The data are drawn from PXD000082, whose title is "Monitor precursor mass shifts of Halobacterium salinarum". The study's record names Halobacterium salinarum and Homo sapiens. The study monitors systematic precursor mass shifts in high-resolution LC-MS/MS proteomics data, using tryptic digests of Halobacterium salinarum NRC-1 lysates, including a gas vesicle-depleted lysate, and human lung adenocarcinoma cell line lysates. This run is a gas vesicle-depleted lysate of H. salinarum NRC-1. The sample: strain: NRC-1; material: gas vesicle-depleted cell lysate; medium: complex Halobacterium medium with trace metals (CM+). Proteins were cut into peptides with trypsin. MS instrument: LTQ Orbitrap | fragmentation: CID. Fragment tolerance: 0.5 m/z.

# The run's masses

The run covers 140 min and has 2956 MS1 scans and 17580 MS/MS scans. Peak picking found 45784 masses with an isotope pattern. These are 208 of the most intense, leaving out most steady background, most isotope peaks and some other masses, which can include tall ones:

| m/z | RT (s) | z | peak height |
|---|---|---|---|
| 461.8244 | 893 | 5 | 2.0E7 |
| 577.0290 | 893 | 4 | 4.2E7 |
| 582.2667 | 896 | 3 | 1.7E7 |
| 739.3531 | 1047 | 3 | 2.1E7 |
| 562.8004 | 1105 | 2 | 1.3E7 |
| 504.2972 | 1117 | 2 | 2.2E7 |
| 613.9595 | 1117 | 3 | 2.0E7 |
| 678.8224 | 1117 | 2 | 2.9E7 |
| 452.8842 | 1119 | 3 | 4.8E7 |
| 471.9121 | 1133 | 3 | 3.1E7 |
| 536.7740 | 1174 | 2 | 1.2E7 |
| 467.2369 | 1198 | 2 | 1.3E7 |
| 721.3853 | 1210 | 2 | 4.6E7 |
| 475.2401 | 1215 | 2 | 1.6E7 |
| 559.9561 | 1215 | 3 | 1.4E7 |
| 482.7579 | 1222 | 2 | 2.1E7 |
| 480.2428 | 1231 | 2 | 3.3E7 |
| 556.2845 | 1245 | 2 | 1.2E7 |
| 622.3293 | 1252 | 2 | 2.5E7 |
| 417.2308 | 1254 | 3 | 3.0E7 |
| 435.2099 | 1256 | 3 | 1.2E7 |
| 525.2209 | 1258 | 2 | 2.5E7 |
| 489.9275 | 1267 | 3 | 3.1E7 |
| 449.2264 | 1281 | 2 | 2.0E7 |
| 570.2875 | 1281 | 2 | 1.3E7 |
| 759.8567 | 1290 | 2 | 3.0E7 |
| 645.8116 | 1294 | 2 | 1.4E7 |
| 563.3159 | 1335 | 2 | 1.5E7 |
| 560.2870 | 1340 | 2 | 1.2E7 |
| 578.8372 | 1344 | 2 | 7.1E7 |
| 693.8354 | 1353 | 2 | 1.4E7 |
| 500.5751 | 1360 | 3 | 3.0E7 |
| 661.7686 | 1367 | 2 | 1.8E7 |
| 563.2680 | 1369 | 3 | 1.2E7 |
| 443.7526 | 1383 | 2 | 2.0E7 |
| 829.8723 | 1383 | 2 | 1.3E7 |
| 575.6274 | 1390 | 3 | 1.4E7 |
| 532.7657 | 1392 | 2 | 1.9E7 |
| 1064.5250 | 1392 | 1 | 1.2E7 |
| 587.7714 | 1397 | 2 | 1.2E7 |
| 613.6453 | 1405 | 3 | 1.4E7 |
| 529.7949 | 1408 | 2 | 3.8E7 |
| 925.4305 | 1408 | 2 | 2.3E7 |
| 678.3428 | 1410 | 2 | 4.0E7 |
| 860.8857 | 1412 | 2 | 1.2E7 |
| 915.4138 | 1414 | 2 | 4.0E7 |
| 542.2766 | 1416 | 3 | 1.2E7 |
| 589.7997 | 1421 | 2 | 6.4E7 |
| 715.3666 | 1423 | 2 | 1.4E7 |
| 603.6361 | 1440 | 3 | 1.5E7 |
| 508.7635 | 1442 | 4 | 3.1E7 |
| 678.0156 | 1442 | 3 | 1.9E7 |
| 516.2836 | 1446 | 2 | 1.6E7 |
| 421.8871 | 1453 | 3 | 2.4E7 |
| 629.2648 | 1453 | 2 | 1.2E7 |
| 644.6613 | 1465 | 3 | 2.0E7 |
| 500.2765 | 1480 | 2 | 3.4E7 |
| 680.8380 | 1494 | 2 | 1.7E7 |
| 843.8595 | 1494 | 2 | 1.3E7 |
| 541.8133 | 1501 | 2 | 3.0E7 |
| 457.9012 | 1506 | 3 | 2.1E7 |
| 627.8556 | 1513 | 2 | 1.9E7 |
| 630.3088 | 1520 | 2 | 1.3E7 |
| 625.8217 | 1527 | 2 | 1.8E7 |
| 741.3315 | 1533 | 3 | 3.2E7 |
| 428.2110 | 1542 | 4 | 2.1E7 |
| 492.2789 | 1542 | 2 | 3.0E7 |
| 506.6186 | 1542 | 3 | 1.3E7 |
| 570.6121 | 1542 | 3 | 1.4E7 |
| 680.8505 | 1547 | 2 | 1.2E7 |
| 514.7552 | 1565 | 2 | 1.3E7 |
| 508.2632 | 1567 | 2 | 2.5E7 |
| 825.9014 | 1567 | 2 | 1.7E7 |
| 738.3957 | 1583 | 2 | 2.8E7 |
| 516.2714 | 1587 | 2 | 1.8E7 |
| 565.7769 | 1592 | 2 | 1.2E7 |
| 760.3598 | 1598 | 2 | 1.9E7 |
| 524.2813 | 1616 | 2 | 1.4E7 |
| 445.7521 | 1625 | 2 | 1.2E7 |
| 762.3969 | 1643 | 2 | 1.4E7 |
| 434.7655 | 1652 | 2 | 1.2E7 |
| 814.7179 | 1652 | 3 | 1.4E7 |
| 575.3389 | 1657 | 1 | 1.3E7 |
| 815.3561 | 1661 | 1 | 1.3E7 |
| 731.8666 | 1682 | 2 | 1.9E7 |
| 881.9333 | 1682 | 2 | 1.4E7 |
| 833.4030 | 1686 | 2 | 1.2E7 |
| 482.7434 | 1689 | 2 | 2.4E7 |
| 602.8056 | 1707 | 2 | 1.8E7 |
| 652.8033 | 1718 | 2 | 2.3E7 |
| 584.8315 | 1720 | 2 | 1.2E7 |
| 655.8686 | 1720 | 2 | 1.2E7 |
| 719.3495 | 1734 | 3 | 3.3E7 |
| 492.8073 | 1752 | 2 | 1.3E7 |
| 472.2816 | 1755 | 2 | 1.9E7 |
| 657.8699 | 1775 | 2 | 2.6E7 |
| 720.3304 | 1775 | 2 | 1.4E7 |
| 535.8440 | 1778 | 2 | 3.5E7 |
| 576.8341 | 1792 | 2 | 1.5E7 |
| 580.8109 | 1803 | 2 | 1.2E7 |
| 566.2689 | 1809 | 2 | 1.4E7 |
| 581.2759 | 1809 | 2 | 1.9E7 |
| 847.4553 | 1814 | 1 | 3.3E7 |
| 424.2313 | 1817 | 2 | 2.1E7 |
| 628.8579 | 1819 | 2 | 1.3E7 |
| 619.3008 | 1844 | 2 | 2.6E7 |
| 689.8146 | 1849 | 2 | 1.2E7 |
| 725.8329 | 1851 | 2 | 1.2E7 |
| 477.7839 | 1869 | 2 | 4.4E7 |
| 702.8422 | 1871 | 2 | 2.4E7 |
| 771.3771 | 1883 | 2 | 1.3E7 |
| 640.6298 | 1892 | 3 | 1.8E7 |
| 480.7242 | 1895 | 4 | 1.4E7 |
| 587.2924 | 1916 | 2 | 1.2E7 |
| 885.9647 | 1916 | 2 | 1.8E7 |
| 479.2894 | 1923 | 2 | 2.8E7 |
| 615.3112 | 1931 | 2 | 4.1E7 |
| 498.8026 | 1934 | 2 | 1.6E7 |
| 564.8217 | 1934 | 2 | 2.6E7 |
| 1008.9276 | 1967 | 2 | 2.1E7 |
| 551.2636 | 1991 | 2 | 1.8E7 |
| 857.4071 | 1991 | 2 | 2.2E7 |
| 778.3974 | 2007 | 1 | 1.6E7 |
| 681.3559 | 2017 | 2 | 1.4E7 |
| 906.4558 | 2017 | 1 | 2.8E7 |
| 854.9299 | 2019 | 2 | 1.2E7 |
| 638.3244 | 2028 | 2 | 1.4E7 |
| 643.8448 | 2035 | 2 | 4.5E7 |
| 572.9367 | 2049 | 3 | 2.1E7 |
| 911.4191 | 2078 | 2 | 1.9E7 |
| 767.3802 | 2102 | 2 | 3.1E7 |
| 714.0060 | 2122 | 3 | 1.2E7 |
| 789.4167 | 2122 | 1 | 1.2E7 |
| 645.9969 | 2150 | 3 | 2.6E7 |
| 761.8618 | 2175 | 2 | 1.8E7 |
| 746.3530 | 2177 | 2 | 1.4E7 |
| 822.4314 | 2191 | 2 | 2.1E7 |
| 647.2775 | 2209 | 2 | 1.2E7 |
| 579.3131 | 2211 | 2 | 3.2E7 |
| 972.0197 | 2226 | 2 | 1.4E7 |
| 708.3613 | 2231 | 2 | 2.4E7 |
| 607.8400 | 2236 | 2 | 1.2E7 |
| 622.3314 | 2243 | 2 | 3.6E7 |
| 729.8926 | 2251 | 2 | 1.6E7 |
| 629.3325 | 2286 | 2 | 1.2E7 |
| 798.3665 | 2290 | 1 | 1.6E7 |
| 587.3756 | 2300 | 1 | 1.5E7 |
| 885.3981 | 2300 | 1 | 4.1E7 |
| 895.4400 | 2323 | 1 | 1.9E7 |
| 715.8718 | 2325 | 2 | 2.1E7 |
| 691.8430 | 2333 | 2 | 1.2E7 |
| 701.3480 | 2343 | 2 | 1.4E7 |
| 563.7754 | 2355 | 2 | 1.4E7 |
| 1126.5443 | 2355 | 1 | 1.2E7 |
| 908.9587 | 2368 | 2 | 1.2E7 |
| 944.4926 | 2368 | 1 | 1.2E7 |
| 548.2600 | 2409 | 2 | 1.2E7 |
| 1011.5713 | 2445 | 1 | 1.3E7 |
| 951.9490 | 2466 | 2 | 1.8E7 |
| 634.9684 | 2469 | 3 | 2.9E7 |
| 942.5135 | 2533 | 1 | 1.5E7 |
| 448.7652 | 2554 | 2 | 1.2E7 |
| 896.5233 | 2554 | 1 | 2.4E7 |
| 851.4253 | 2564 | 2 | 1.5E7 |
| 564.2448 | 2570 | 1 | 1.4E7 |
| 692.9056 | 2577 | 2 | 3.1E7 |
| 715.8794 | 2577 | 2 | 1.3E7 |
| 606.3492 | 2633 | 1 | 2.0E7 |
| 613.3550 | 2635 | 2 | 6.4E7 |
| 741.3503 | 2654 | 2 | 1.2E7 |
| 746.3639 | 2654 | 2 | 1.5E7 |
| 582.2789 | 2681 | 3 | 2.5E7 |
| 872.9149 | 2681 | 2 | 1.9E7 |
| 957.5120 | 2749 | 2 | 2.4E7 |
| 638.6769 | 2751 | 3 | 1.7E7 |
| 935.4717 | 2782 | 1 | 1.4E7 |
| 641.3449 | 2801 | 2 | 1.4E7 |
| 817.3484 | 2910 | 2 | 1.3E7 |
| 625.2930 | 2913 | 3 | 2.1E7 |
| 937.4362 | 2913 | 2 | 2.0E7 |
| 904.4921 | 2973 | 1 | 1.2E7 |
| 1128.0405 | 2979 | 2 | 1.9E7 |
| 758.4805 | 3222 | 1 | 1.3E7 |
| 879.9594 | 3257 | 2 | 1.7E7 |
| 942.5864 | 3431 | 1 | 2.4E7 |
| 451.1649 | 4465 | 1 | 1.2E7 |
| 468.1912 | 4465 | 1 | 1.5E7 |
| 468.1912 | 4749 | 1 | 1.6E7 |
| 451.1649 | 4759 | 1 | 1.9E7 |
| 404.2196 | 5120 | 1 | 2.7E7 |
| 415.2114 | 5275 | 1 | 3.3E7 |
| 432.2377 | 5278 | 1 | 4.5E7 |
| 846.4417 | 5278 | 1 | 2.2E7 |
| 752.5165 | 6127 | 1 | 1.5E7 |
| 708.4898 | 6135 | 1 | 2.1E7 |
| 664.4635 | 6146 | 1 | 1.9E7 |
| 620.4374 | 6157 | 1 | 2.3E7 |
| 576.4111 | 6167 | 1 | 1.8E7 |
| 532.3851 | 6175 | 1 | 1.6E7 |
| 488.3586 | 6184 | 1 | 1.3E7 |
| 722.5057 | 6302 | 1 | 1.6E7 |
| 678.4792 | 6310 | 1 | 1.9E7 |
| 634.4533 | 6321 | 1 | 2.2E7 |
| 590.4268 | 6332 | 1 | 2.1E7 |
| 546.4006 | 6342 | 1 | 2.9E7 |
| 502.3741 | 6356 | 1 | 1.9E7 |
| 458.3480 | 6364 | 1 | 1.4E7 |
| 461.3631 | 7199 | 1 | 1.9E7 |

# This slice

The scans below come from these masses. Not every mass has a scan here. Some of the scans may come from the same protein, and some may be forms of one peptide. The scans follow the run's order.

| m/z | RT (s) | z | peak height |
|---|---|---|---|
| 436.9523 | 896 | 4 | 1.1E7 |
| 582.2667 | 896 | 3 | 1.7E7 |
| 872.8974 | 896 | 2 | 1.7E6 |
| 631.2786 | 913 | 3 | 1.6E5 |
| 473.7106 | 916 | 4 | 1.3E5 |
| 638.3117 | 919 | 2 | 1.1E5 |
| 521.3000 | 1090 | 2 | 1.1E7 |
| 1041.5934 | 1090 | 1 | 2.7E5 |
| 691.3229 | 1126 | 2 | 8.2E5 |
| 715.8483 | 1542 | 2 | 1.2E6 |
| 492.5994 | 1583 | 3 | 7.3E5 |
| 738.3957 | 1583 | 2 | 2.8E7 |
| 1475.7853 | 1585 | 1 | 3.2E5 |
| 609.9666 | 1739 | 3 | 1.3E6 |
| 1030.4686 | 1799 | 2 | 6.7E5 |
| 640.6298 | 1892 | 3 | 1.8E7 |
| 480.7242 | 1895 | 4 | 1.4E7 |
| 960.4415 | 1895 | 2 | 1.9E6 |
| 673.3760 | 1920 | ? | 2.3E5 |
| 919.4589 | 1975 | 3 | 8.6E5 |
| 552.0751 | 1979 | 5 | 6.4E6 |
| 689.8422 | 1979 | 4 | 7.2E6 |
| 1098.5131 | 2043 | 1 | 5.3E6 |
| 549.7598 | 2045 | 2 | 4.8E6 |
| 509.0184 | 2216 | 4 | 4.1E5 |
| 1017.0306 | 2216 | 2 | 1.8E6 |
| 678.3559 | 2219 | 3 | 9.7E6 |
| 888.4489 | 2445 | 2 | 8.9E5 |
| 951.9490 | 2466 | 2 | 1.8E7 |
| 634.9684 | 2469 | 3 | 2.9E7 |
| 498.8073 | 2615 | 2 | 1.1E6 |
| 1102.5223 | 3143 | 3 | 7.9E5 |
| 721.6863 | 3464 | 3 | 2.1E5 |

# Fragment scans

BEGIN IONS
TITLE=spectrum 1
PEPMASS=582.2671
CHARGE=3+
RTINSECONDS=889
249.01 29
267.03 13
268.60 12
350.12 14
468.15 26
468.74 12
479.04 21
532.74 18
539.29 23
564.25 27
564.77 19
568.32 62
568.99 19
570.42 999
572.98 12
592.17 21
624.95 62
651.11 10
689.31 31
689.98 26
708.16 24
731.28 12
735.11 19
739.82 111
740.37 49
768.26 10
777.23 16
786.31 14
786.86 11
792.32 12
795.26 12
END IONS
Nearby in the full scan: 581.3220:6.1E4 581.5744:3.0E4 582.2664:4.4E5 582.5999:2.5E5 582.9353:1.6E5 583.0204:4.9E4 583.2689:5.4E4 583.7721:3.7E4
Fragment annotation: y7 (708.16); y9^2 (468.15); y11^2 (568.32); y12^2 (624.95); y13^2 (689.31); y14^2 (739.82); b4-H2O (479.04); b5-H2O (592.17)
First choice: EHTELAENLGDHATAH (0.99)

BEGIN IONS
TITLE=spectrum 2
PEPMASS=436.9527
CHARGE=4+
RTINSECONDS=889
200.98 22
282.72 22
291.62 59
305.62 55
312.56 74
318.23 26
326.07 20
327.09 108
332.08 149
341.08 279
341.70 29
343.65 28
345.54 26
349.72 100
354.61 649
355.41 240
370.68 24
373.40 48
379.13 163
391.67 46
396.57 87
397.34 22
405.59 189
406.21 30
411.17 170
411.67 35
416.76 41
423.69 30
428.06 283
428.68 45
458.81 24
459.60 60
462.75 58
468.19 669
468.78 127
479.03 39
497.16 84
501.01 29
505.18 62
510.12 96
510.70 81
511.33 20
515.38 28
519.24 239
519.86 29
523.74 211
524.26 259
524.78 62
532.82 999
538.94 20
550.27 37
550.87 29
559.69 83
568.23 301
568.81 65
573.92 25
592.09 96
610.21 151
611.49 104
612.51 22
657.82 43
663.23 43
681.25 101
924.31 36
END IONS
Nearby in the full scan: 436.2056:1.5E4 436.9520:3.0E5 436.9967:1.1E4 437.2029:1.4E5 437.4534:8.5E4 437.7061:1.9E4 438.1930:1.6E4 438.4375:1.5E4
Fragment annotation: y7^2 (354.61); y8^2 (411.17); y9^2 (468.19); y10^2 (532.82); y11^2 (568.23); y11^3 (379.13); b4 (497.16); b5 (610.21); b6 (681.25); b6^2 (341.08); b7^2 (405.59); b8 (924.31); b8^2 (462.75); b9^2 (519.24); y10-H2O^2 (523.74); b5-H2O (592.09); b6-H2O (663.23); b9-H2O^2 (510.12)
First choice: EHTELAENLGDHATAH (0.99)

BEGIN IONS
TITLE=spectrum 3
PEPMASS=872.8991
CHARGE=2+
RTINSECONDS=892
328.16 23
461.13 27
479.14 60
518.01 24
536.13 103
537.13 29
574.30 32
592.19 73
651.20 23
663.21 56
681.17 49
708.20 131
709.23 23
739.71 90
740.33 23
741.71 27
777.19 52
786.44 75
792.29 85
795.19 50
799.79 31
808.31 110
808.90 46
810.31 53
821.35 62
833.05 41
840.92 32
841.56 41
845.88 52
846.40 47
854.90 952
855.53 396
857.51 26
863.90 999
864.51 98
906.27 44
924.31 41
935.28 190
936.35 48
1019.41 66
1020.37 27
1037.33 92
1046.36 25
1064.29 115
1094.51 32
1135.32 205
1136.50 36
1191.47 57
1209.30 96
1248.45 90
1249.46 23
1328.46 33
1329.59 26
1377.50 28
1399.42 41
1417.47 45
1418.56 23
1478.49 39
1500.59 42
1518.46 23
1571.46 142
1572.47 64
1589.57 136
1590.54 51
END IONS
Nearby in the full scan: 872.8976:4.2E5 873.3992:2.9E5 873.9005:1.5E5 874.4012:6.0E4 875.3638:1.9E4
Fragment annotation: y3 (328.16); y5 (536.13); y6 (651.20); y7 (708.20); y8 (821.35); y9 (935.28); y10 (1064.29); y11 (1135.32); y12 (1248.45); y13 (1377.50); y14 (1478.49); y14^2 (739.71); y15^2 (808.31); b6 (681.17); b7 (810.31); b8 (924.31); b9 (1037.33); b10 (1094.51); b11 (1209.30); b13 (1417.47); b14 (1518.46); b15 (1589.57); y5-H2O (518.01); y10-H2O (1046.36); b4-H2O (479.14); b5-H2O (592.19); b6-H2O (663.21); b7-H2O (792.29); b8-H2O (906.27); b9-H2O (1019.41); b11-H2O (1191.47); b12-H2O (1328.46); b13-H2O (1399.42); b14-H2O (1500.59); b15-H2O (1571.46); parent-H2O^2 (863.90); parent-NH3^2 (864.51); y5+i (537.13); y7+i (709.23); y9+i (936.35); y11+i (1136.50); y12+i (1249.46); b12-H2O+i (1329.59); b13+i (1418.56); b15+i (1590.54)
First choice: EHTELAENLGDHATAH (0.99)

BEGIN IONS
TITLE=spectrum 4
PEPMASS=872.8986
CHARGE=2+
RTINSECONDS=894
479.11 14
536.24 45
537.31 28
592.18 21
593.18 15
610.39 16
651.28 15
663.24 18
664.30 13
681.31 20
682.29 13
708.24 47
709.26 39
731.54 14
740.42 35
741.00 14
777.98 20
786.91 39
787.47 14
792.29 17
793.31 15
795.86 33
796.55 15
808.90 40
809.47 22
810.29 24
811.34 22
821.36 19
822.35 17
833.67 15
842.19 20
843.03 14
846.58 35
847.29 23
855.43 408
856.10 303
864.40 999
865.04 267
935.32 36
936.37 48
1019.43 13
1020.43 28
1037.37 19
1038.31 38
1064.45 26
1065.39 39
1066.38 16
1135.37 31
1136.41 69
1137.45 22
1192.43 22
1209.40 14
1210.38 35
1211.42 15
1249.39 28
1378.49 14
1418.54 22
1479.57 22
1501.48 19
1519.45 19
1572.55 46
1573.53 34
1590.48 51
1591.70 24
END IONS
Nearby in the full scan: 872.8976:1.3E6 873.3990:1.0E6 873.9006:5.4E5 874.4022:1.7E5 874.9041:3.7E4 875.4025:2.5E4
The same precursor as scan 3 and at about the same time. Recurring here: scan 3's b7, y5, y7, y9, y10 and y11.
Fragment annotation: y5 (536.24); y7 (708.24); y9 (935.32); y10 (1064.45); y11 (1135.37); b7 (810.29); b5-H2O (592.18); b9-NH3 (1020.43); b11-NH3 (1192.43); b15-NH3 (1572.55); b15-NH3+i (1573.53)
First choice: EHTELAENLGDHATAH (0.99)

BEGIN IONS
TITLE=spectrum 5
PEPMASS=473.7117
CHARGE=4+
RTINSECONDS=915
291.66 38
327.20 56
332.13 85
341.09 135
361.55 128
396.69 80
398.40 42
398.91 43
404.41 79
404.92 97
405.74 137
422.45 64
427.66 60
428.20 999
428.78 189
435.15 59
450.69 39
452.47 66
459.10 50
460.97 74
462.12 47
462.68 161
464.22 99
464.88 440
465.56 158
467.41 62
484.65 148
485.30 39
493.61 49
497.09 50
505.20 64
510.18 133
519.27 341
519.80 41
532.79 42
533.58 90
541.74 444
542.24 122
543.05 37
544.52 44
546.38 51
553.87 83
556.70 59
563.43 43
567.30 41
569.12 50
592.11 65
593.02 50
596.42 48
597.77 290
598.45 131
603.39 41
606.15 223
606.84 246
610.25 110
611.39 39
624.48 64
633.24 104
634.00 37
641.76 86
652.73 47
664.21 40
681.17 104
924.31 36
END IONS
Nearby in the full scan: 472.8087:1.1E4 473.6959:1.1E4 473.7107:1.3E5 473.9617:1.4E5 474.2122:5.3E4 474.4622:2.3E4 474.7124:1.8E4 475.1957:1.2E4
Relative to scan 2, this peptide measures about 147.04 Da heavier. The peaks in common include that scan's b4, b5, b6, b6^2, b7^2, b8, b8^2 and b9^2. Shifted by that mass, divided by the ion's charge: scan 2's y7^2 to 428.20 (y8^2 here), y8^2 to 484.65 (y9^2 here), y9^2 to 541.74 (y10^2 here), y10^2 to 606.15 (y11^2 here), y11^2 to 641.76 (y12^2 here).
Fragment annotation: y5 (546.38); y8^2 (428.20); y9^2 (484.65); y10^2 (541.74); y10^3 (361.55); y11^2 (606.15); y12^2 (641.76); b4 (497.09); b5 (610.25); b6 (681.17); b6^2 (341.09); b7^2 (405.74); b8 (924.31); b8^2 (462.68); b9^2 (519.27); b5+i (611.39)
First choice: EHTELAENLGDHATAHM[Oxidation] (0.95)

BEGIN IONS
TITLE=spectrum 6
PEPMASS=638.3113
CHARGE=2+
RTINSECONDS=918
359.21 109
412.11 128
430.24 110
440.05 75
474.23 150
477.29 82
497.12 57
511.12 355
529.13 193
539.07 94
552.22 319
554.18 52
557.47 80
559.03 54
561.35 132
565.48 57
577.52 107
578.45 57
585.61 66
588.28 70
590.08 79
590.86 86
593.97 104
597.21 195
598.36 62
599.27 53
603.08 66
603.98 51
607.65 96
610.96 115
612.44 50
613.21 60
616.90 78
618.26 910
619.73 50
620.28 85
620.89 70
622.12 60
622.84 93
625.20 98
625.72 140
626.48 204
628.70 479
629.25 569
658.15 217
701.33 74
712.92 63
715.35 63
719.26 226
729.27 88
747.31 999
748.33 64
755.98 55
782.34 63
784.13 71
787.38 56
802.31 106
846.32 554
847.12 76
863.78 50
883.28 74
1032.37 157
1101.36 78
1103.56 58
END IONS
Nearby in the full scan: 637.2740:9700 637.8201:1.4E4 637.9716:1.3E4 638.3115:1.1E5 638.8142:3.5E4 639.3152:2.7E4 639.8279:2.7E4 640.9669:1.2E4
Fragment annotation: y3 (359.21); y4 (474.23); y5 (561.35); y6 (618.26); y7 (747.31); y8 (846.32); y10 (1032.37); y11 (1103.56); y11^2 (552.22); b5 (430.24); b6 (529.13); b7 (658.15); b8 (715.35); b9 (802.31); b12 (1101.36); y7-H2O (729.27); b5-H2O (412.11); b6-H2O (511.12); parent-H2O^2 (629.25); y7+i (748.33)
First choice: ATAGEVEGSDALR (0.99)

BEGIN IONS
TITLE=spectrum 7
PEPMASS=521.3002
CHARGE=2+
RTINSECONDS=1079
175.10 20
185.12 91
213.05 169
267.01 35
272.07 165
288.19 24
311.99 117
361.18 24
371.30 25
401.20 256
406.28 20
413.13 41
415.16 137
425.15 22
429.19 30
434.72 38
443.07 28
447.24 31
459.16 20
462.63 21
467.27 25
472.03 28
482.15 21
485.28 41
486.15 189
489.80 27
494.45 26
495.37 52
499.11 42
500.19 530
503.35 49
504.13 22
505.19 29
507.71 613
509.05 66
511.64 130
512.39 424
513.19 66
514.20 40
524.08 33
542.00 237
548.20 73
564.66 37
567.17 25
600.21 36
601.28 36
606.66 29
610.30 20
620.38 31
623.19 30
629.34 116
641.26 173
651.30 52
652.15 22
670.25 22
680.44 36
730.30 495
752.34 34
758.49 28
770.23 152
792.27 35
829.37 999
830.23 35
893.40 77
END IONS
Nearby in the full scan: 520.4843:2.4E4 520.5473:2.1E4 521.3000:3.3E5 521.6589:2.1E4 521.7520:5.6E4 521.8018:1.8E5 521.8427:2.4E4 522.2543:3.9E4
Fragment annotation: y1 (175.10); y2 (272.07); y3 (401.20); y4 (500.19); y5 (629.34); y6 (730.30); y7 (829.37); y7^2 (415.16); b2 (213.05); b3 (311.99); b4 (413.13); b6 (641.26); b7 (770.23); y4-H2O (482.15); b6-H2O (623.19); b7-H2O (752.34); a2 (185.12); parent-H2O^2 (512.39); y7+i (830.23)
First choice: VIVTEVEPR (0.99)

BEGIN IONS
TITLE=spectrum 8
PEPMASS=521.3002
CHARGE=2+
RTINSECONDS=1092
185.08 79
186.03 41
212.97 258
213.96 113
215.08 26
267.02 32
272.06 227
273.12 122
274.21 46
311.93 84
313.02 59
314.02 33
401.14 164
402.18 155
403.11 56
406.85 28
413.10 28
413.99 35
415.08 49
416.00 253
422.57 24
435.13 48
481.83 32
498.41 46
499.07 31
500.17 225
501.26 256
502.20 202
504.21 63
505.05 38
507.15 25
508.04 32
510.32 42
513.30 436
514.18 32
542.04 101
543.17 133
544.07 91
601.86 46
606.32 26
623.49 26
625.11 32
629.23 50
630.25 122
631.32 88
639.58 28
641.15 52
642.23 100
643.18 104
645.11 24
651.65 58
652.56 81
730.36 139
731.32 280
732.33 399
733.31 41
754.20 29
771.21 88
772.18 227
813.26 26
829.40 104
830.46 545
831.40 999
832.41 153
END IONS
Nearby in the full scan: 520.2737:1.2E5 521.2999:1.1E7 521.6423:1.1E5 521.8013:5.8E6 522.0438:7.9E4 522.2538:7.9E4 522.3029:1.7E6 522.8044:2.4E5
Same precursor as scan 7 and at about the same time. The peaks in common include scan 7's b4, b6, y2, y3, y4, y5, y6 and y7.
Fragment annotation: y2 (272.06); y3 (401.14); y4 (500.17); y5 (629.23); y6 (730.36); y7 (829.40); b2 (212.97); b3 (311.93); b4 (413.10); b5 (542.04); b6 (641.15); a2 (185.08)
First choice: VIVTEVEPR (0.99)

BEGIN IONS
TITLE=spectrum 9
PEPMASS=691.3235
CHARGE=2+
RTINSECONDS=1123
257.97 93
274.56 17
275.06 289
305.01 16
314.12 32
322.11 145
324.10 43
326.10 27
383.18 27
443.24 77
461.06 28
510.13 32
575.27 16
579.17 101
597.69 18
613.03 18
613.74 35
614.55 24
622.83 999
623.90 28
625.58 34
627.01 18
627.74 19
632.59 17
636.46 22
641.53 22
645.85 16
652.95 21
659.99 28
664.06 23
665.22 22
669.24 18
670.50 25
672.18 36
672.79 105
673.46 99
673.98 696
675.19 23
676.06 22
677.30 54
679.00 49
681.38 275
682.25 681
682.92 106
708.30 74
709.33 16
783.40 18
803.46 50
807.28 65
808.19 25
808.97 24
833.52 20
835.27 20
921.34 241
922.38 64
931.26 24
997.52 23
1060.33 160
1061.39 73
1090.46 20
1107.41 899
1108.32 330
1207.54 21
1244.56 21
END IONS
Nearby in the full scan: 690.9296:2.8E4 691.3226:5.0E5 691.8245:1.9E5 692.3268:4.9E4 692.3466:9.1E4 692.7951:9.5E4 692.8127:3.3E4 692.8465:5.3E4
Fragment annotation: y2 (322.11); y5 (579.17); y6 (708.30); y7 (807.28); y8 (921.34); y9 (1107.41); y10 (1244.56); y10^2 (622.83); b2 (275.06); b3 (461.06); b8 (931.26); b9 (1060.33); b10 (1207.54); y9-NH3 (1090.46); b2-NH3 (257.97); b3-H2O (443.24); parent-H2O^2 (682.25); y6+i (709.33); y7+i (808.19); y8+i (922.38); b9+i (1061.39); y9+i (1108.32)
First choice: HHWNVEGAEFR (0.99)

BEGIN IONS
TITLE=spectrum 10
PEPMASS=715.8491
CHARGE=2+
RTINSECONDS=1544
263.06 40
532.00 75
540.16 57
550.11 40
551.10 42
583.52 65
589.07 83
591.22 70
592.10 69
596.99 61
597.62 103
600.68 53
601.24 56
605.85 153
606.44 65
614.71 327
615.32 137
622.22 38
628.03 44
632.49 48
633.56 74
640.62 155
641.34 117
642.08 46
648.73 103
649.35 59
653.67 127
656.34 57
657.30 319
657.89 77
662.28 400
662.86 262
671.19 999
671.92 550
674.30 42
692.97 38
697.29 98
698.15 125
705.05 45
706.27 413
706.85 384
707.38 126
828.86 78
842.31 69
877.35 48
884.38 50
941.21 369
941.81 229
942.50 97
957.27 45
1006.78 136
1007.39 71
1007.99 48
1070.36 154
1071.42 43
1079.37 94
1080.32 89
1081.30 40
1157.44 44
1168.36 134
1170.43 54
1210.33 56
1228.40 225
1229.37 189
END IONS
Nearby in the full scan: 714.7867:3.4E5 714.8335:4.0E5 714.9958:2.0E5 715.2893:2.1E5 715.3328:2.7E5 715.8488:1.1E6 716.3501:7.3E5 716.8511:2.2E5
Fragment annotation: y9 (842.31); y10 (941.21); y12 (1170.43); b5 (589.07); b8 (884.38); b10 (1070.36); b11 (1157.44); b12 (1228.40); b12^2 (614.71); b13^2 (671.19); b12-H2O (1210.33); a6 (698.15); parent-H2O^2 (706.85); b10+i (1071.42); b12+i (1229.37)
First choice: LFDNVHGTGESALA (0.99)

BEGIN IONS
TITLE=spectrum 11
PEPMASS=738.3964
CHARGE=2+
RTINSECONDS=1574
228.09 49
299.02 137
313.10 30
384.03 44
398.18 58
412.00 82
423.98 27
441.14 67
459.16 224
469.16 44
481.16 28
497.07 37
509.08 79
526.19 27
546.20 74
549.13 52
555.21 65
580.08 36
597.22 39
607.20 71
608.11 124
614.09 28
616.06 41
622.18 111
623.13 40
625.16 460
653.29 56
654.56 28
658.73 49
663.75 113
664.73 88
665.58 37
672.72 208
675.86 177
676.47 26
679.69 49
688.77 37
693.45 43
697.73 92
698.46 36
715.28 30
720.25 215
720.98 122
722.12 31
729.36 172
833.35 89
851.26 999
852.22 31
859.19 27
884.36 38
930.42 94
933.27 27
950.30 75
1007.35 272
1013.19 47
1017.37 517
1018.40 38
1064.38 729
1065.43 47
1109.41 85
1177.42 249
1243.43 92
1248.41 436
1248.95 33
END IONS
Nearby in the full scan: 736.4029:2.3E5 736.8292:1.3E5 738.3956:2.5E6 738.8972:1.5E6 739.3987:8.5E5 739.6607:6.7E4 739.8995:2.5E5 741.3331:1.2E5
Fragment annotation: y4 (459.16); y5 (546.20); y8 (851.26); y9 (950.30); y10 (1007.35); y11 (1064.38); y12 (1177.42); y13 (1248.41); y14^2 (688.77); b2 (228.09); b3 (299.02); b4 (412.00); b5 (469.16); b6 (526.19); b7 (625.16); b9 (859.19); b10 (930.42); b11 (1017.37); b13 (1243.43); b13^2 (622.18); b14^2 (672.72); y8-H2O (833.35); b6-NH3 (509.08); b7-H2O (607.20); b7-NH3 (608.11); a4 (384.03); a7 (597.22); parent-H2O^2 (729.36); y8+i (852.22); b11+i (1018.40); y11+i (1065.43)
First choice: VQALGGVPHASPETL (0.99)

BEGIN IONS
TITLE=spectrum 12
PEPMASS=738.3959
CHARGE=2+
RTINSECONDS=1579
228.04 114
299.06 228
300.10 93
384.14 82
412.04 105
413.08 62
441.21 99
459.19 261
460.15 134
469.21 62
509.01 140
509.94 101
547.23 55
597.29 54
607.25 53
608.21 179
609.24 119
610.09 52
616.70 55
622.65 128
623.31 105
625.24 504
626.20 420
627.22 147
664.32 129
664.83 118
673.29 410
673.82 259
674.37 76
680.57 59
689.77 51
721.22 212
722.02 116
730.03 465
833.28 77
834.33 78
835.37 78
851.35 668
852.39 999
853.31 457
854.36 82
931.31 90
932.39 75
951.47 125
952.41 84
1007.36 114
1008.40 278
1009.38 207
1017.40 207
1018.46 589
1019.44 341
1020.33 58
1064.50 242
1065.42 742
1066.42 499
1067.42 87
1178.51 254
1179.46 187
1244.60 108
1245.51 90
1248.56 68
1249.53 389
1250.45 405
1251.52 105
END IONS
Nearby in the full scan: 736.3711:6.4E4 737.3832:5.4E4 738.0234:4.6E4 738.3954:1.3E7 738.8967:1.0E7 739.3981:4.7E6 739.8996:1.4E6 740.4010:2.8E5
The same precursor as scan 11 and at about the same time. Recurring here: that scan's b5, b7, b11, y4, y8, y10, y11 and y13.
Fragment annotation: y4 (459.19); y8 (851.35); y10 (1007.36); y11 (1064.50); y13 (1248.56); b2 (228.04); b3 (299.06); b4 (412.04); b5 (469.21); b7 (625.24); b11 (1017.40); b14^2 (673.29); y8-H2O (833.28); y8-NH3 (834.33); b7-H2O (607.25); b7-NH3 (608.21); a4 (384.14); a5 (441.21); a7 (597.29)
First choice: VQALGGVPHASPETL (0.99)

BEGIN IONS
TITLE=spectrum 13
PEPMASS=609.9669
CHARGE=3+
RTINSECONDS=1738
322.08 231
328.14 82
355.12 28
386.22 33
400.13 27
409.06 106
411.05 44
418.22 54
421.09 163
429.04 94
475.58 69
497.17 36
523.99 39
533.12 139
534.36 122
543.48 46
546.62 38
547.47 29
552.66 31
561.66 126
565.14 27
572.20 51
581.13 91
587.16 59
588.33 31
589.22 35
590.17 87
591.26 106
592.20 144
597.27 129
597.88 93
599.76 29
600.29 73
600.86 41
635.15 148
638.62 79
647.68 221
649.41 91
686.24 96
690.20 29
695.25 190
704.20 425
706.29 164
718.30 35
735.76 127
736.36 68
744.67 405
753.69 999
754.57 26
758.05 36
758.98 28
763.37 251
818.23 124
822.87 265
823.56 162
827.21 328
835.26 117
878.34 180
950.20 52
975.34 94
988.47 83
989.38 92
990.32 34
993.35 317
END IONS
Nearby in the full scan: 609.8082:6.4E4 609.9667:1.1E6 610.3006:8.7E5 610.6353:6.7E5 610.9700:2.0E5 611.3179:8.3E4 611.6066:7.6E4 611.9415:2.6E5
Fragment annotation: y2 (322.08); y3 (421.09); y5 (649.41); y6 (706.29); y7 (763.37); y8 (878.34); y9 (993.35); y9^2 (497.17); y10^2 (546.62); y11^2 (597.27); b6 (635.15); b7 (736.36); b8 (835.26); b8^2 (418.22); b9^2 (475.58); b10^2 (533.12); b11^2 (561.66); b12^2 (590.17); b13^2 (647.68); b14^2 (704.20); b15^2 (753.69); b16^2 (827.21); b7-H2O (718.30); b12-H2O^2 (581.13); b14-H2O^2 (695.25); b15-H2O^2 (744.67)
First choice: AHEPTVTVDDGGDLVFR (0.99)

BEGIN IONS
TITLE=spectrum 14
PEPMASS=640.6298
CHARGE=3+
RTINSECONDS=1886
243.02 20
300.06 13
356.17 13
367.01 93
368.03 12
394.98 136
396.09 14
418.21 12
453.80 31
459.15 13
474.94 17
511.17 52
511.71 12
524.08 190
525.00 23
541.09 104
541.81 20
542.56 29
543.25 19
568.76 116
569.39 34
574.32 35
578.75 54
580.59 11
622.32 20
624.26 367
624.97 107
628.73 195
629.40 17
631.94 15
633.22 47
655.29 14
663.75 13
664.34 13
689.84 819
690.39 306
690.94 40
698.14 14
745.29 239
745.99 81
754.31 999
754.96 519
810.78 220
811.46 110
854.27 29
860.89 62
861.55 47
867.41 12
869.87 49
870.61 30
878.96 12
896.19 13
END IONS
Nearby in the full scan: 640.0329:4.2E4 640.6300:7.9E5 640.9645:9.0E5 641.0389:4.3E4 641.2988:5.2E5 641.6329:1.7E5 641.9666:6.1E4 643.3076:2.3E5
Fragment annotation: y8^2 (511.17); y9^2 (568.76); y10^2 (633.22); y11^2 (689.84); y12^2 (754.31); y13^2 (810.78); y13^3 (541.09); y14^3 (578.75); b15^2 (869.87); y10-H2O^2 (624.26); y12-H2O^2 (745.29); b15-H2O^2 (860.89)
First choice: EGLIELEDDAHHIEHY (0.99)

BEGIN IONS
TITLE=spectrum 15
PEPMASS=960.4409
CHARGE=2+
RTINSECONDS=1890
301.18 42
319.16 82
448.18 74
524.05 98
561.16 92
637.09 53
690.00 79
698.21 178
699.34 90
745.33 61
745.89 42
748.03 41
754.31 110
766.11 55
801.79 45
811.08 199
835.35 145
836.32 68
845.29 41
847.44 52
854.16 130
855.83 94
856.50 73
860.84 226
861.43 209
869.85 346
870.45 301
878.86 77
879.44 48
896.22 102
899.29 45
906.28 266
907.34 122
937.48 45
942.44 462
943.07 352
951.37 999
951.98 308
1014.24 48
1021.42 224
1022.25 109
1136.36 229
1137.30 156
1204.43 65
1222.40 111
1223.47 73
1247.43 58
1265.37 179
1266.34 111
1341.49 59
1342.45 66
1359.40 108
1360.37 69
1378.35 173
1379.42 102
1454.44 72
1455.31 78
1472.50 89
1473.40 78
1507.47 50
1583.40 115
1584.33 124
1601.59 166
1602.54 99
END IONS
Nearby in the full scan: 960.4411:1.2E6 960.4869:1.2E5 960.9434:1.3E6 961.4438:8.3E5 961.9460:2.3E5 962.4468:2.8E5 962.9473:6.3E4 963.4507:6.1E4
The same neutral mass as scan 14, at another charge and at about the same time. The peaks in common include scan 14's b15^2, y12^2 and y13^2.
Fragment annotation: y2 (319.16); y3 (448.18); y4 (561.16); y5 (698.21); y6 (835.35); y7 (906.28); y8 (1021.42); y9 (1136.36); y10 (1265.37); y11 (1378.35); y12 (1507.47); y12^2 (754.31); y13^2 (811.08); b8 (899.29); b9 (1014.24); b11 (1222.40); b12 (1359.40); b13 (1472.50); b14 (1601.59); b15^2 (869.85); y10-H2O (1247.43); y12-H2O^2 (745.33); b5-H2O (524.05); b6-H2O (637.09); b11-H2O (1204.43); b12-H2O (1341.49); b12-NH3 (1342.45); b13-H2O (1454.44); parent-H2O^2 (951.37); y5+i (699.34); y6+i (836.32); y7+i (907.34); y8+i (1022.25); y9+i (1137.30); b11+i (1223.47); y10+i (1266.34); y11+i (1379.42); b13-H2O+i (1455.31); b13+i (1473.40)
First choice: EGLIELEDDAHHIEHY (0.99)

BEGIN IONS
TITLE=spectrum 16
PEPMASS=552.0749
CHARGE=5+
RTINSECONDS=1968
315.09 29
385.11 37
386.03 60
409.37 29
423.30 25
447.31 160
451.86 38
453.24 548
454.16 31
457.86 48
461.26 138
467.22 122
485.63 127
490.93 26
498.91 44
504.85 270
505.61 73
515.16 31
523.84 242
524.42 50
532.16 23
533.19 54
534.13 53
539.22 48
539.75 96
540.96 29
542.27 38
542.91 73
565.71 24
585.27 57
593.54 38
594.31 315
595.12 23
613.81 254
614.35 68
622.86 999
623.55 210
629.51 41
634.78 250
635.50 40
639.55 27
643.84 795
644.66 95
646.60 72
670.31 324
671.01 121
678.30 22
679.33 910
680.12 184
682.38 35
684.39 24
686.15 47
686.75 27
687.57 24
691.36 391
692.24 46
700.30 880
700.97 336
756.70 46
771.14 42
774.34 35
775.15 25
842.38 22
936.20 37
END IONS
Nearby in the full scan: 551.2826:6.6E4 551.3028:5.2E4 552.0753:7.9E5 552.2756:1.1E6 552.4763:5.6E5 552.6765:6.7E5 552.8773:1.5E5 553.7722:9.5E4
Fragment annotation: y6 (670.31); y11^2 (594.31); y12^2 (622.86); y13^2 (679.33); b11^2 (643.84); b12^2 (700.30); b12-H2O^2 (691.36); y13^3 or a4 (453.24); y12-H2O^2 or b17-H2O^3 (613.81)
First choice: VHEDHPELIDTIIGGTEETTTGVHR (0.90)

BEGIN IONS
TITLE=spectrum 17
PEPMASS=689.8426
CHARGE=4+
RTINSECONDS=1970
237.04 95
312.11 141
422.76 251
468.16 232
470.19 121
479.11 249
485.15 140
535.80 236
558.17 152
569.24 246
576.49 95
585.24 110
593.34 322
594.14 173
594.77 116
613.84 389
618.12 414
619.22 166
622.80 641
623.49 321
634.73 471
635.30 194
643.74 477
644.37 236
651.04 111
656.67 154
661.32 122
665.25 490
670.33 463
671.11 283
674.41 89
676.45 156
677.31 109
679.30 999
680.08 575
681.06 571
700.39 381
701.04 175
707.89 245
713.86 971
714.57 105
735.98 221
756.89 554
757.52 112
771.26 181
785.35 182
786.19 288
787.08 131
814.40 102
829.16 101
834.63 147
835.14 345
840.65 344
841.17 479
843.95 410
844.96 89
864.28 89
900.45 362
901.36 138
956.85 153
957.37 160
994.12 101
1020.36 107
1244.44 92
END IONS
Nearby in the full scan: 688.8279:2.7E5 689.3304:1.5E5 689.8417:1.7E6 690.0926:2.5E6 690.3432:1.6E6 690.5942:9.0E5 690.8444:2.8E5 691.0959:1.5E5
The same neutral mass as scan 16, in a different charge state and at about the same time. The peaks in common include scan 16's b11^2, b12^2, y6, y12^2 and y13^2.
Fragment annotation: y2 (312.11); y4 (468.16); y5 (569.24); y6 (670.33); y7 (771.26); y12 (1244.44); y12^2 (622.80); y13^2 (679.30); y14^2 (735.98); y15^2 (786.19); y16^2 (843.95); y18^2 (956.85); y20^3 (713.86); y23^3 (840.65); b2 (237.04); b5 (618.12); b7^2 (422.76); b8 (957.37); b8^2 (479.11); b9^2 (535.80); b10^2 (593.34); b11^2 (643.74); b12^2 (700.39); b13^2 (756.89); b14^2 (785.35); b15^2 (814.40); b16^2 (864.28); y8 or y17^2 (900.45); b5+i (619.22)
First choice: VHEDHPELIDTIIGGTEETTTGVHR (0.99)

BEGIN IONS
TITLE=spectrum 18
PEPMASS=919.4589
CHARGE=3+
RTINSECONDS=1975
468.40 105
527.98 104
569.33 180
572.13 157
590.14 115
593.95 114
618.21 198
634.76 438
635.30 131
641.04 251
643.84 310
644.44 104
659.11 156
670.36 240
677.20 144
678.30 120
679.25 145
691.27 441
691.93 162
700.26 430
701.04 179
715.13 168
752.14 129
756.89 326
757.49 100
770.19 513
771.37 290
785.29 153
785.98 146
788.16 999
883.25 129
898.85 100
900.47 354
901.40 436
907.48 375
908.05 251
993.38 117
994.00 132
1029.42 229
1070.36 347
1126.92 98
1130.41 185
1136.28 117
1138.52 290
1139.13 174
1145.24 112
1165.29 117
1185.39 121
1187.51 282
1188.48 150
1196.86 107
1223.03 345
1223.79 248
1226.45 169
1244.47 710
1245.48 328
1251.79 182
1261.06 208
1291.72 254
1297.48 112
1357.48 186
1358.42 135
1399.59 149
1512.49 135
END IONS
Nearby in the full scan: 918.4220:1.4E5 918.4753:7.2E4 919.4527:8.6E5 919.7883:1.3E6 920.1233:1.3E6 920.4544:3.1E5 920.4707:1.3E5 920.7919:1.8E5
The same neutral mass as scan 17, in a different charge state and at about the same time. The peaks in common include scan 17's b12^2, b13^2, b14^2, y5, y6, y7, y12 and y13^2.
Fragment annotation: y5 (569.33); y6 (670.36); y7 (771.37); y9 (1029.42); y10 (1130.41); y11 (1187.51); y12 (1244.47); y13 (1357.48); y13^2 (679.25); y21^2 (1138.52); y23^2 (1261.06); b5 (618.21); b6 (715.13); b10 (1185.39); b11^2 (643.84); b12 (1399.59); b12^2 (700.26); b13^2 (756.89); b14^2 (785.29); b18^2 (993.38); b21^2 (1145.24); b23^2 (1223.03); b24^2 (1291.72); b12-H2O^2 (691.27); y8 or y17^2 (900.47); y20^2 or b9 (1070.36); y11+i (1188.48); y12+i (1245.48); y13+i (1358.42)
First choice: VHEDHPELIDTIIGGTEETTTGVHR (0.99)

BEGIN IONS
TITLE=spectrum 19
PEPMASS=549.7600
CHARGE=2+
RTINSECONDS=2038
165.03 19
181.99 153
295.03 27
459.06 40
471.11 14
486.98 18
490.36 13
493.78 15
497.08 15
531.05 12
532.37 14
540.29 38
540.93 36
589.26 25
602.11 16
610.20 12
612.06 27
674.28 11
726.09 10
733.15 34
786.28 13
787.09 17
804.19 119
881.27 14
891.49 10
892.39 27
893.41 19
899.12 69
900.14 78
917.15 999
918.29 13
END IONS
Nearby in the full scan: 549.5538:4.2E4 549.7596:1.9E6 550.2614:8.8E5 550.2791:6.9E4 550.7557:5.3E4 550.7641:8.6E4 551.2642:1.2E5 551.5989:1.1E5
Fragment annotation: y1 (181.99); y2 (295.03); y4 (497.08); y5 (612.06); b6 (602.11); b7 (733.15); b8 (804.19); b9 (917.15); y8-H2O (892.39); b9-NH3 (900.14); a5 (459.06); y8-H2O+i (893.41); b9+i (918.29)
First choice: TSLANDMAIY (0.99)

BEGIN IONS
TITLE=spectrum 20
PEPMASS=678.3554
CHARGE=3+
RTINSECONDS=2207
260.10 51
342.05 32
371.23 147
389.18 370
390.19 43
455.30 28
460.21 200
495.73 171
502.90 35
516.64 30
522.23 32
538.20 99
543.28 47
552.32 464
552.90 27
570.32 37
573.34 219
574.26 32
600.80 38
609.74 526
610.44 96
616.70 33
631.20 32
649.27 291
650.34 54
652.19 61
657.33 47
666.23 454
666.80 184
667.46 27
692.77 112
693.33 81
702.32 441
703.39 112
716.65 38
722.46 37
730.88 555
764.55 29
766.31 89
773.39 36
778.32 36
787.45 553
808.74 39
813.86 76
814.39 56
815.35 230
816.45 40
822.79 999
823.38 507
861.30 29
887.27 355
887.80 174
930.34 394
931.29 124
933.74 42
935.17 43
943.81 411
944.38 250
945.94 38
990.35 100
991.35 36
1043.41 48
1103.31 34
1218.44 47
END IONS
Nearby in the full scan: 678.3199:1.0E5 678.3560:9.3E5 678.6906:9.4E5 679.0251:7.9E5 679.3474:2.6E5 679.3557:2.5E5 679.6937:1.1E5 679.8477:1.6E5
Fragment annotation: y2 (260.10); y3 (389.18); y4 (460.21); y5 (573.34); y6 (702.32); y7 (815.35); y8 (930.34); y9 (1043.41); y12^2 (692.77); y17^2 (945.94); b7 (649.27); b9 (861.30); b10 (990.35); b10^2 (495.73); b11^2 (552.32); b12 (1218.44); b12^2 (609.74); b13^2 (666.23); b14^2 (730.88); b15^2 (787.45); b16^2 (822.79); b17^2 (887.27); b18^2 (943.81); y3-H2O (371.23); b12-H2O^2 (600.80); b13-H2O^2 (657.33); b15-H2O^2 (778.32); b16-H2O^2 (813.86); y3+i (390.19); y5+i (574.26); b7+i (650.34); y6+i (703.39); y7+i (816.45); y8+i (931.29); b10+i (991.35)
First choice: AAGVHNVPDELDIEIAEIK (0.99)

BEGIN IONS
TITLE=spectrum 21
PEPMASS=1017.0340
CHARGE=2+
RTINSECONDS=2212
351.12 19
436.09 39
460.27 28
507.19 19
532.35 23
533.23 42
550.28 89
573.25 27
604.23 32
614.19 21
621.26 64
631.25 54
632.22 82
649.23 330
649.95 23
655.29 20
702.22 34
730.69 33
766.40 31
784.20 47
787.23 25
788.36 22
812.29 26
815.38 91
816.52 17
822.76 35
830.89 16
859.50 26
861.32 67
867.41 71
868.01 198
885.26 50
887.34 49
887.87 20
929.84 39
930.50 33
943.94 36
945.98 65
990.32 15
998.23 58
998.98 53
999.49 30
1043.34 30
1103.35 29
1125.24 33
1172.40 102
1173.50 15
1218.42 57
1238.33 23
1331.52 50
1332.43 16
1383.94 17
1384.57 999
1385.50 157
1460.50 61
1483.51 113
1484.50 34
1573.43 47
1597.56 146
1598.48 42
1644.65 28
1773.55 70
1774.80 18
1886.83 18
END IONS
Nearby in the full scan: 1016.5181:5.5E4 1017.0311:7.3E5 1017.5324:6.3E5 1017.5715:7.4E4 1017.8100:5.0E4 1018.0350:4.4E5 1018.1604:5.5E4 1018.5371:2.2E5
Same neutral mass as scan 20, at another charge and at about the same time. Shared peaks include that scan's b12, y4, y5, y6, y7, y8, y9 and y17^2.
Fragment annotation: y4 (460.27); y5 (573.25); y6 (702.22); y7 (815.38); y8 (930.50); y9 (1043.34); y10 (1172.40); y12 (1384.57); y13 (1483.51); y14 (1597.56); y15^2 (868.01); y17^2 (945.98); b5 (436.09); b6 (550.28); b7 (649.23); b9 (861.32); b10 (990.32); b11 (1103.35); b12 (1218.42); b13 (1331.52); b14 (1460.50); b16 (1644.65); b17 (1773.55); b18 (1886.83); b6-NH3 (533.23); b7-H2O (631.25); b7-NH3 (632.22); a7 (621.26); y7+i (816.52); y10+i (1173.50); b13+i (1332.43); y12+i (1385.50); y13+i (1484.50); y14+i (1598.48)
First choice: AAGVHNVPDELDIEIAEIK (0.99)

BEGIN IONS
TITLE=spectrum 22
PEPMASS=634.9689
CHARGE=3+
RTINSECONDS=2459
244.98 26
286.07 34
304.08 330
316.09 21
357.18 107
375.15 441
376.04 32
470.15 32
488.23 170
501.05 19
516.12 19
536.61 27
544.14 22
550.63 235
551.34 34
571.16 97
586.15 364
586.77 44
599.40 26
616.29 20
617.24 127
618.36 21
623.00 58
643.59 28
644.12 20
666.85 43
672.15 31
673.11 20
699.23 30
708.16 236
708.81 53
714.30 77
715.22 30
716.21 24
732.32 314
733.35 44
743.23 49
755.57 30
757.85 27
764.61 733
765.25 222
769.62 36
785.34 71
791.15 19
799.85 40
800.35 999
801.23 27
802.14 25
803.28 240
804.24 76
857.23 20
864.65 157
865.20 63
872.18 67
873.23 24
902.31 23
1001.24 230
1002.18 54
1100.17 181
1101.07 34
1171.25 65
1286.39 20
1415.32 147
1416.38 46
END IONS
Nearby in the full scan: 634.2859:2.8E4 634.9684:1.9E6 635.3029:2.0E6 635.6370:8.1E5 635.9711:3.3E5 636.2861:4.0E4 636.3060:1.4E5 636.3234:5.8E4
Fragment annotation: y2 (304.08); y3 (375.15); y4 (488.23); y5 (617.24); y6 (732.32); y7 (803.28); y8 (902.31); y12^2 (666.85); b6 (571.16); b7 (672.15); b8 (743.23); b9 (872.18); b10 (1001.24); b11 (1100.17); b11^2 (550.63); b12 (1171.25); b12^2 (586.15); b13 (1286.39); b14 (1415.32); b14^2 (708.16); b15^2 (764.61); b16^2 (800.35); b17^2 (864.65); y3-H2O (357.18); y4-H2O (470.15); y6-H2O (714.30); y7-H2O (785.34); b14-H2O^2 (699.23); y3+i (376.04); y5+i (618.36); y6+i (733.35); y7+i (804.24); b9+i (873.23); b10+i (1002.18); b11+i (1101.07); b14+i (1416.38)
First choice: LGEAAETAEEVADELAER (0.99)

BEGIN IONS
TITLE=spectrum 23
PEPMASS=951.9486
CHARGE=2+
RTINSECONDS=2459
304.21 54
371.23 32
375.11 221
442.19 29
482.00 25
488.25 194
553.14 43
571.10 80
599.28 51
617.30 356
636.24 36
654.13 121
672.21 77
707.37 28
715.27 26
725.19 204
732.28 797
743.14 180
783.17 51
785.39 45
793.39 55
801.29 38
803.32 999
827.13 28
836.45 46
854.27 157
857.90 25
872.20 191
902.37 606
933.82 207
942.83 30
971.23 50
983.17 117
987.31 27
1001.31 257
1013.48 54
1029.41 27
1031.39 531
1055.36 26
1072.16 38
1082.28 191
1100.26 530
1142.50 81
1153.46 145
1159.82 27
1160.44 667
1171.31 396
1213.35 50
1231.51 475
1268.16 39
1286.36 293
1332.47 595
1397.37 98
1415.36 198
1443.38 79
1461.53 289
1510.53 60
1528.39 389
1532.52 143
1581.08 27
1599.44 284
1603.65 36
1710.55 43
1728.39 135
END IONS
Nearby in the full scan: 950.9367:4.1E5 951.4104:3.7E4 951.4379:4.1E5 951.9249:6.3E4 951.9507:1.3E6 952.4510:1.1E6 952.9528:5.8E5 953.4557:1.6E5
The same neutral mass as scan 22, in a different charge state and at about the same time. Shared peaks include scan 22's b14, y2, y3, y4, y5, y6, y7 and y8.
Fragment annotation: y2 (304.21); y3 (375.11); y4 (488.25); y5 (617.30); y6 (732.28); y7 (803.32); y8 (902.37); y9 (1031.39); y10 (1160.44); y11 (1231.51); y12 (1332.47); y13 (1461.53); y14 (1532.52); y15 (1603.65); b4 (371.23); b5 (442.19); b6 (571.10); b7 (672.21); b8 (743.14); b9 (872.20); b10 (1001.31); b11 (1100.26); b12 (1171.31); b13 (1286.36); b14 (1415.36); b15 (1528.39); b16 (1599.44); b17 (1728.39); y5-H2O (599.28); y7-H2O (785.39); y9-H2O (1013.48); y10-H2O (1142.50); y11-H2O (1213.35); y13-H2O (1443.38); y15-H2O^2 (793.39); y16-H2O^2 (857.90); b6-H2O (553.14); b7-H2O (654.13); b8-H2O (725.19); b9-H2O (854.27); b10-H2O (983.17); b11-H2O (1082.28); b12-H2O (1153.46); b14-H2O (1397.37); b15-H2O (1510.53); b17-H2O (1710.55); parent-H2O^2 (942.83)
First choice: LGEAAETAEEVADELAER (0.99)

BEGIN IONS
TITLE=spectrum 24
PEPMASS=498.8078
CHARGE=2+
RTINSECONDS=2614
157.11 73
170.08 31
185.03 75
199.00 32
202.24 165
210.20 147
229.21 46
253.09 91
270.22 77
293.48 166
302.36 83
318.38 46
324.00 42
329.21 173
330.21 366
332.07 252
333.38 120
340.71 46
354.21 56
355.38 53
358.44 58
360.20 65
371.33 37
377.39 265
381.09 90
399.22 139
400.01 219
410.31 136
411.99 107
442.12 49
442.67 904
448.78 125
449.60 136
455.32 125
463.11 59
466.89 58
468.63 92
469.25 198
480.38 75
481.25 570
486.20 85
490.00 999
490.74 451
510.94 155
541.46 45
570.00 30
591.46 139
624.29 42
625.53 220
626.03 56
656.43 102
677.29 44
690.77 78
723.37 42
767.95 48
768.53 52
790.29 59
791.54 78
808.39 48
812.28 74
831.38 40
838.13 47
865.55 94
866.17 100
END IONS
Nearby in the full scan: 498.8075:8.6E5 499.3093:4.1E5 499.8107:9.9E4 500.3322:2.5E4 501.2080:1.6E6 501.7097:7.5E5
Fragment annotation: y3 (302.36); y4 (399.22); y5 (486.20); b8 (808.39); b9 (865.55); b7-H2O (677.29); b8-NH3 (791.54); a2 (185.03); parent-H2O^2 (490.00); parent-NH3^2 (490.74)
First choice: LVNLASPIGL (0.70) / something unlisted (0.30)

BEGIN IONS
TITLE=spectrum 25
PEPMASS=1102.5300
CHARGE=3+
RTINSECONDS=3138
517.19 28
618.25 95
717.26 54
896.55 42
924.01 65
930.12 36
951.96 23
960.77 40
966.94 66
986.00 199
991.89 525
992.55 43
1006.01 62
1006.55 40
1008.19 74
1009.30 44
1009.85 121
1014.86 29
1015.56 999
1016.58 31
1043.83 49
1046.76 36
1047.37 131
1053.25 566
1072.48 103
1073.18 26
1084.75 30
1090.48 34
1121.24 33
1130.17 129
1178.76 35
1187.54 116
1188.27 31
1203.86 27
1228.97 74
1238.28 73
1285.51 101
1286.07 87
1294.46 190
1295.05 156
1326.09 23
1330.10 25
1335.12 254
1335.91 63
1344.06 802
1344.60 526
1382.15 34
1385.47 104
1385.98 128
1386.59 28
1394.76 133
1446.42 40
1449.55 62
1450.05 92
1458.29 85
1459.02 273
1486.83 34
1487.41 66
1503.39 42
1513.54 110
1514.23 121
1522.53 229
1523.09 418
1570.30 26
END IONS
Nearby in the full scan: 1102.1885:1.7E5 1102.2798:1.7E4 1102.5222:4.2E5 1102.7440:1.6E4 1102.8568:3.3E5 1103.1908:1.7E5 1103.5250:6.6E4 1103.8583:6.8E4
Fragment annotation: y5 (517.19); y6 (618.25); y7 (717.26); y21^2 (1203.86); y24^2 (1382.15); y26^2 (1503.39); b17^2 (1008.19); b18^2 (1072.48); b19^2 (1130.17); b20^2 (1187.54); b21^2 (1238.28); b22^2 (1294.46); b23^2 (1344.06); b24^2 (1394.76); b25^2 (1459.02); b26^2 (1487.41); b26^3 (991.89); b27^2 (1523.09); b27^3 (1015.56); b28^3 (1053.25); b22-H2O^2 (1285.51); b23-H2O^2 (1335.12); b25-H2O^2 or b25-NH3^2 (1450.05)
First choice: EGLIELEDDAHHIEHYLEDDTLVTQGALE via the M+1 peak (0.90)

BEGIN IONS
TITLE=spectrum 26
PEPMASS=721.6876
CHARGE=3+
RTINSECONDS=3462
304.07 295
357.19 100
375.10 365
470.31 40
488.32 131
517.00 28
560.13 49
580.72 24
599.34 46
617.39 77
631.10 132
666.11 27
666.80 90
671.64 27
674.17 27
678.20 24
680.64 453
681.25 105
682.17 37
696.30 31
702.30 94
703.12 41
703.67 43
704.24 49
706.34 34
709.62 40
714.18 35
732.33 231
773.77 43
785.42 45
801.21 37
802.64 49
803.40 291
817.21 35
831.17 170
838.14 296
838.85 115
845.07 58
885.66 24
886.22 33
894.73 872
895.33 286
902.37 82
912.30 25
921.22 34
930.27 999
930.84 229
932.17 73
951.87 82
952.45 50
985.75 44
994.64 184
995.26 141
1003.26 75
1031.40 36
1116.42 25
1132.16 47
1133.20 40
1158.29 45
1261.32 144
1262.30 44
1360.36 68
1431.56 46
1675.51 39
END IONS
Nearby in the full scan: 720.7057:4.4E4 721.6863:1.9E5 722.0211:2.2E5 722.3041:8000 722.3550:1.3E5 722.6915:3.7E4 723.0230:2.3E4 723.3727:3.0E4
Relative to scan 22, the neutral mass is about 260.16 Da heavier. Shared peaks include scan 22's y2, y3, y4, y5, y6, y7, y8 and y12^2. Moved by the same mass, divided by the ion's charge: scan 22's b6 to 831.17 (b8 here), b8 to 1003.26 (b10 here), b10 to 1261.32 (b12 here), b11^2 to 680.64 (b13^2 here), b12 to 1431.56 (b14 here).
Fragment annotation: y2 (304.07); y3 (375.10); y4 (488.32); y5 (617.39); y6 (732.33); y7 (803.40); y8 (902.37); y9 (1031.40); y10^2 (580.72); y12^2 (666.80); y18^2 (951.87); b5 (560.13); b7 (702.30); b8 (831.17); b10 (1003.26); b12 (1261.32); b13^2 (680.64); b14 (1431.56); b15^2 (773.77); b16 (1675.51); b16^2 (838.14); b17^2 (894.73); b18^2 (930.27); b19^2 (994.64); y4-H2O (470.31); y5-H2O (599.34); y6-H2O (714.18); y7-H2O (785.42); y3-H2O or b3-NH3 (357.19); b6 or b12^2 (631.10); b7+i (703.12); b12+i (1262.30)
First choice: LFLGEAAETAEEVADELAER (0.99)

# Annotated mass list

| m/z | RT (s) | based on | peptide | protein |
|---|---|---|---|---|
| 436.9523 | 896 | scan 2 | EHTELAENLGDHATAH | dps |
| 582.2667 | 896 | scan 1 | EHTELAENLGDHATAH | dps |
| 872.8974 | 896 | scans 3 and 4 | EHTELAENLGDHATAH | dps |
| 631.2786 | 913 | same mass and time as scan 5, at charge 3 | EHTELAENLGDHATAHM[Oxidation] | dps |
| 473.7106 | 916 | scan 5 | EHTELAENLGDHATAHM[Oxidation] | dps |
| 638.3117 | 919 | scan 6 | ATAGEVEGSDALR | dps |
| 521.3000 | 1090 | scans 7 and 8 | VIVTEVEPR | ahcY |
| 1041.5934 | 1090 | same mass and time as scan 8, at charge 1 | VIVTEVEPR | ahcY |
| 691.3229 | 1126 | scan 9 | HHWNVEGAEFR | dps |
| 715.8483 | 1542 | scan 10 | LFDNVHGTGESALA | ahcY |
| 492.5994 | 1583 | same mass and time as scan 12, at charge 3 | VQALGGVPHASPETL | dps |
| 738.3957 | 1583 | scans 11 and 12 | VQALGGVPHASPETL | dps |
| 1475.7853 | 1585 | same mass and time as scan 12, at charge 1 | VQALGGVPHASPETL | dps |
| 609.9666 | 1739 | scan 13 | AHEPTVTVDDGGDLVFR | ahcY |
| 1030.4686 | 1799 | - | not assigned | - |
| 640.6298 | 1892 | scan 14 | EGLIELEDDAHHIEHY | dps |
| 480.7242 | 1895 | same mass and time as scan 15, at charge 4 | EGLIELEDDAHHIEHY | dps |
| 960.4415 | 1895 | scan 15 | EGLIELEDDAHHIEHY | dps |
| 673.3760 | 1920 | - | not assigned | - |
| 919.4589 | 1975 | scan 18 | VHEDHPELIDTIIGGTEETTTGVHR | ahcY |
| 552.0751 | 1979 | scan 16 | VHEDHPELIDTIIGGTEETTTGVHR | ahcY |
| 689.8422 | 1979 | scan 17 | VHEDHPELIDTIIGGTEETTTGVHR | ahcY |
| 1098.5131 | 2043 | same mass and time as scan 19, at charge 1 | TSLANDMAIY | dps |
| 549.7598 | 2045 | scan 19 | TSLANDMAIY | dps |
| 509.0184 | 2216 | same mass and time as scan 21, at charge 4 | AAGVHNVPDELDIEIAEIK | ahcY |
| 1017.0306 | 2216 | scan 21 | AAGVHNVPDELDIEIAEIK | ahcY |
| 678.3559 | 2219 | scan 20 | AAGVHNVPDELDIEIAEIK | ahcY |
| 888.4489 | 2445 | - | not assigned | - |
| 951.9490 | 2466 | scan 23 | LGEAAETAEEVADELAER | dps |
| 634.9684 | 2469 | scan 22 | LGEAAETAEEVADELAER | dps |
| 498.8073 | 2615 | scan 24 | LVNLASPIGL (uncertain) | ahcY, if the peptide is right |
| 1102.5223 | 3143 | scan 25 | EGLIELEDDAHHIEHYLEDDTLVTQGALE via the M+1 peak | dps |
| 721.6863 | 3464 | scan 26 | LFLGEAAETAEEVADELAER | dps |

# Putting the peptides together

- Scans 1, 2, 3, 4, 5, 6, 9, 11, 12, 14, 15, 19, 22, 23, 25 and 26: 10 peptides of DNA protection during starvation protein (dps, Q9HMP7). These scans cover residues 9-21, 51-61, 65-99, 117-126, 135-151 and 154-182 of its 182 residues.
- Scans 7, 8, 10, 13, 16, 17, 18, 20 and 21: 5 peptides of Adenosylhomocysteinase (ahcY, Q9HN50). These scans cover residues 123-164, 189-202, 240-248 and 383-401 of its 427 residues. Scan 24 may belong here too.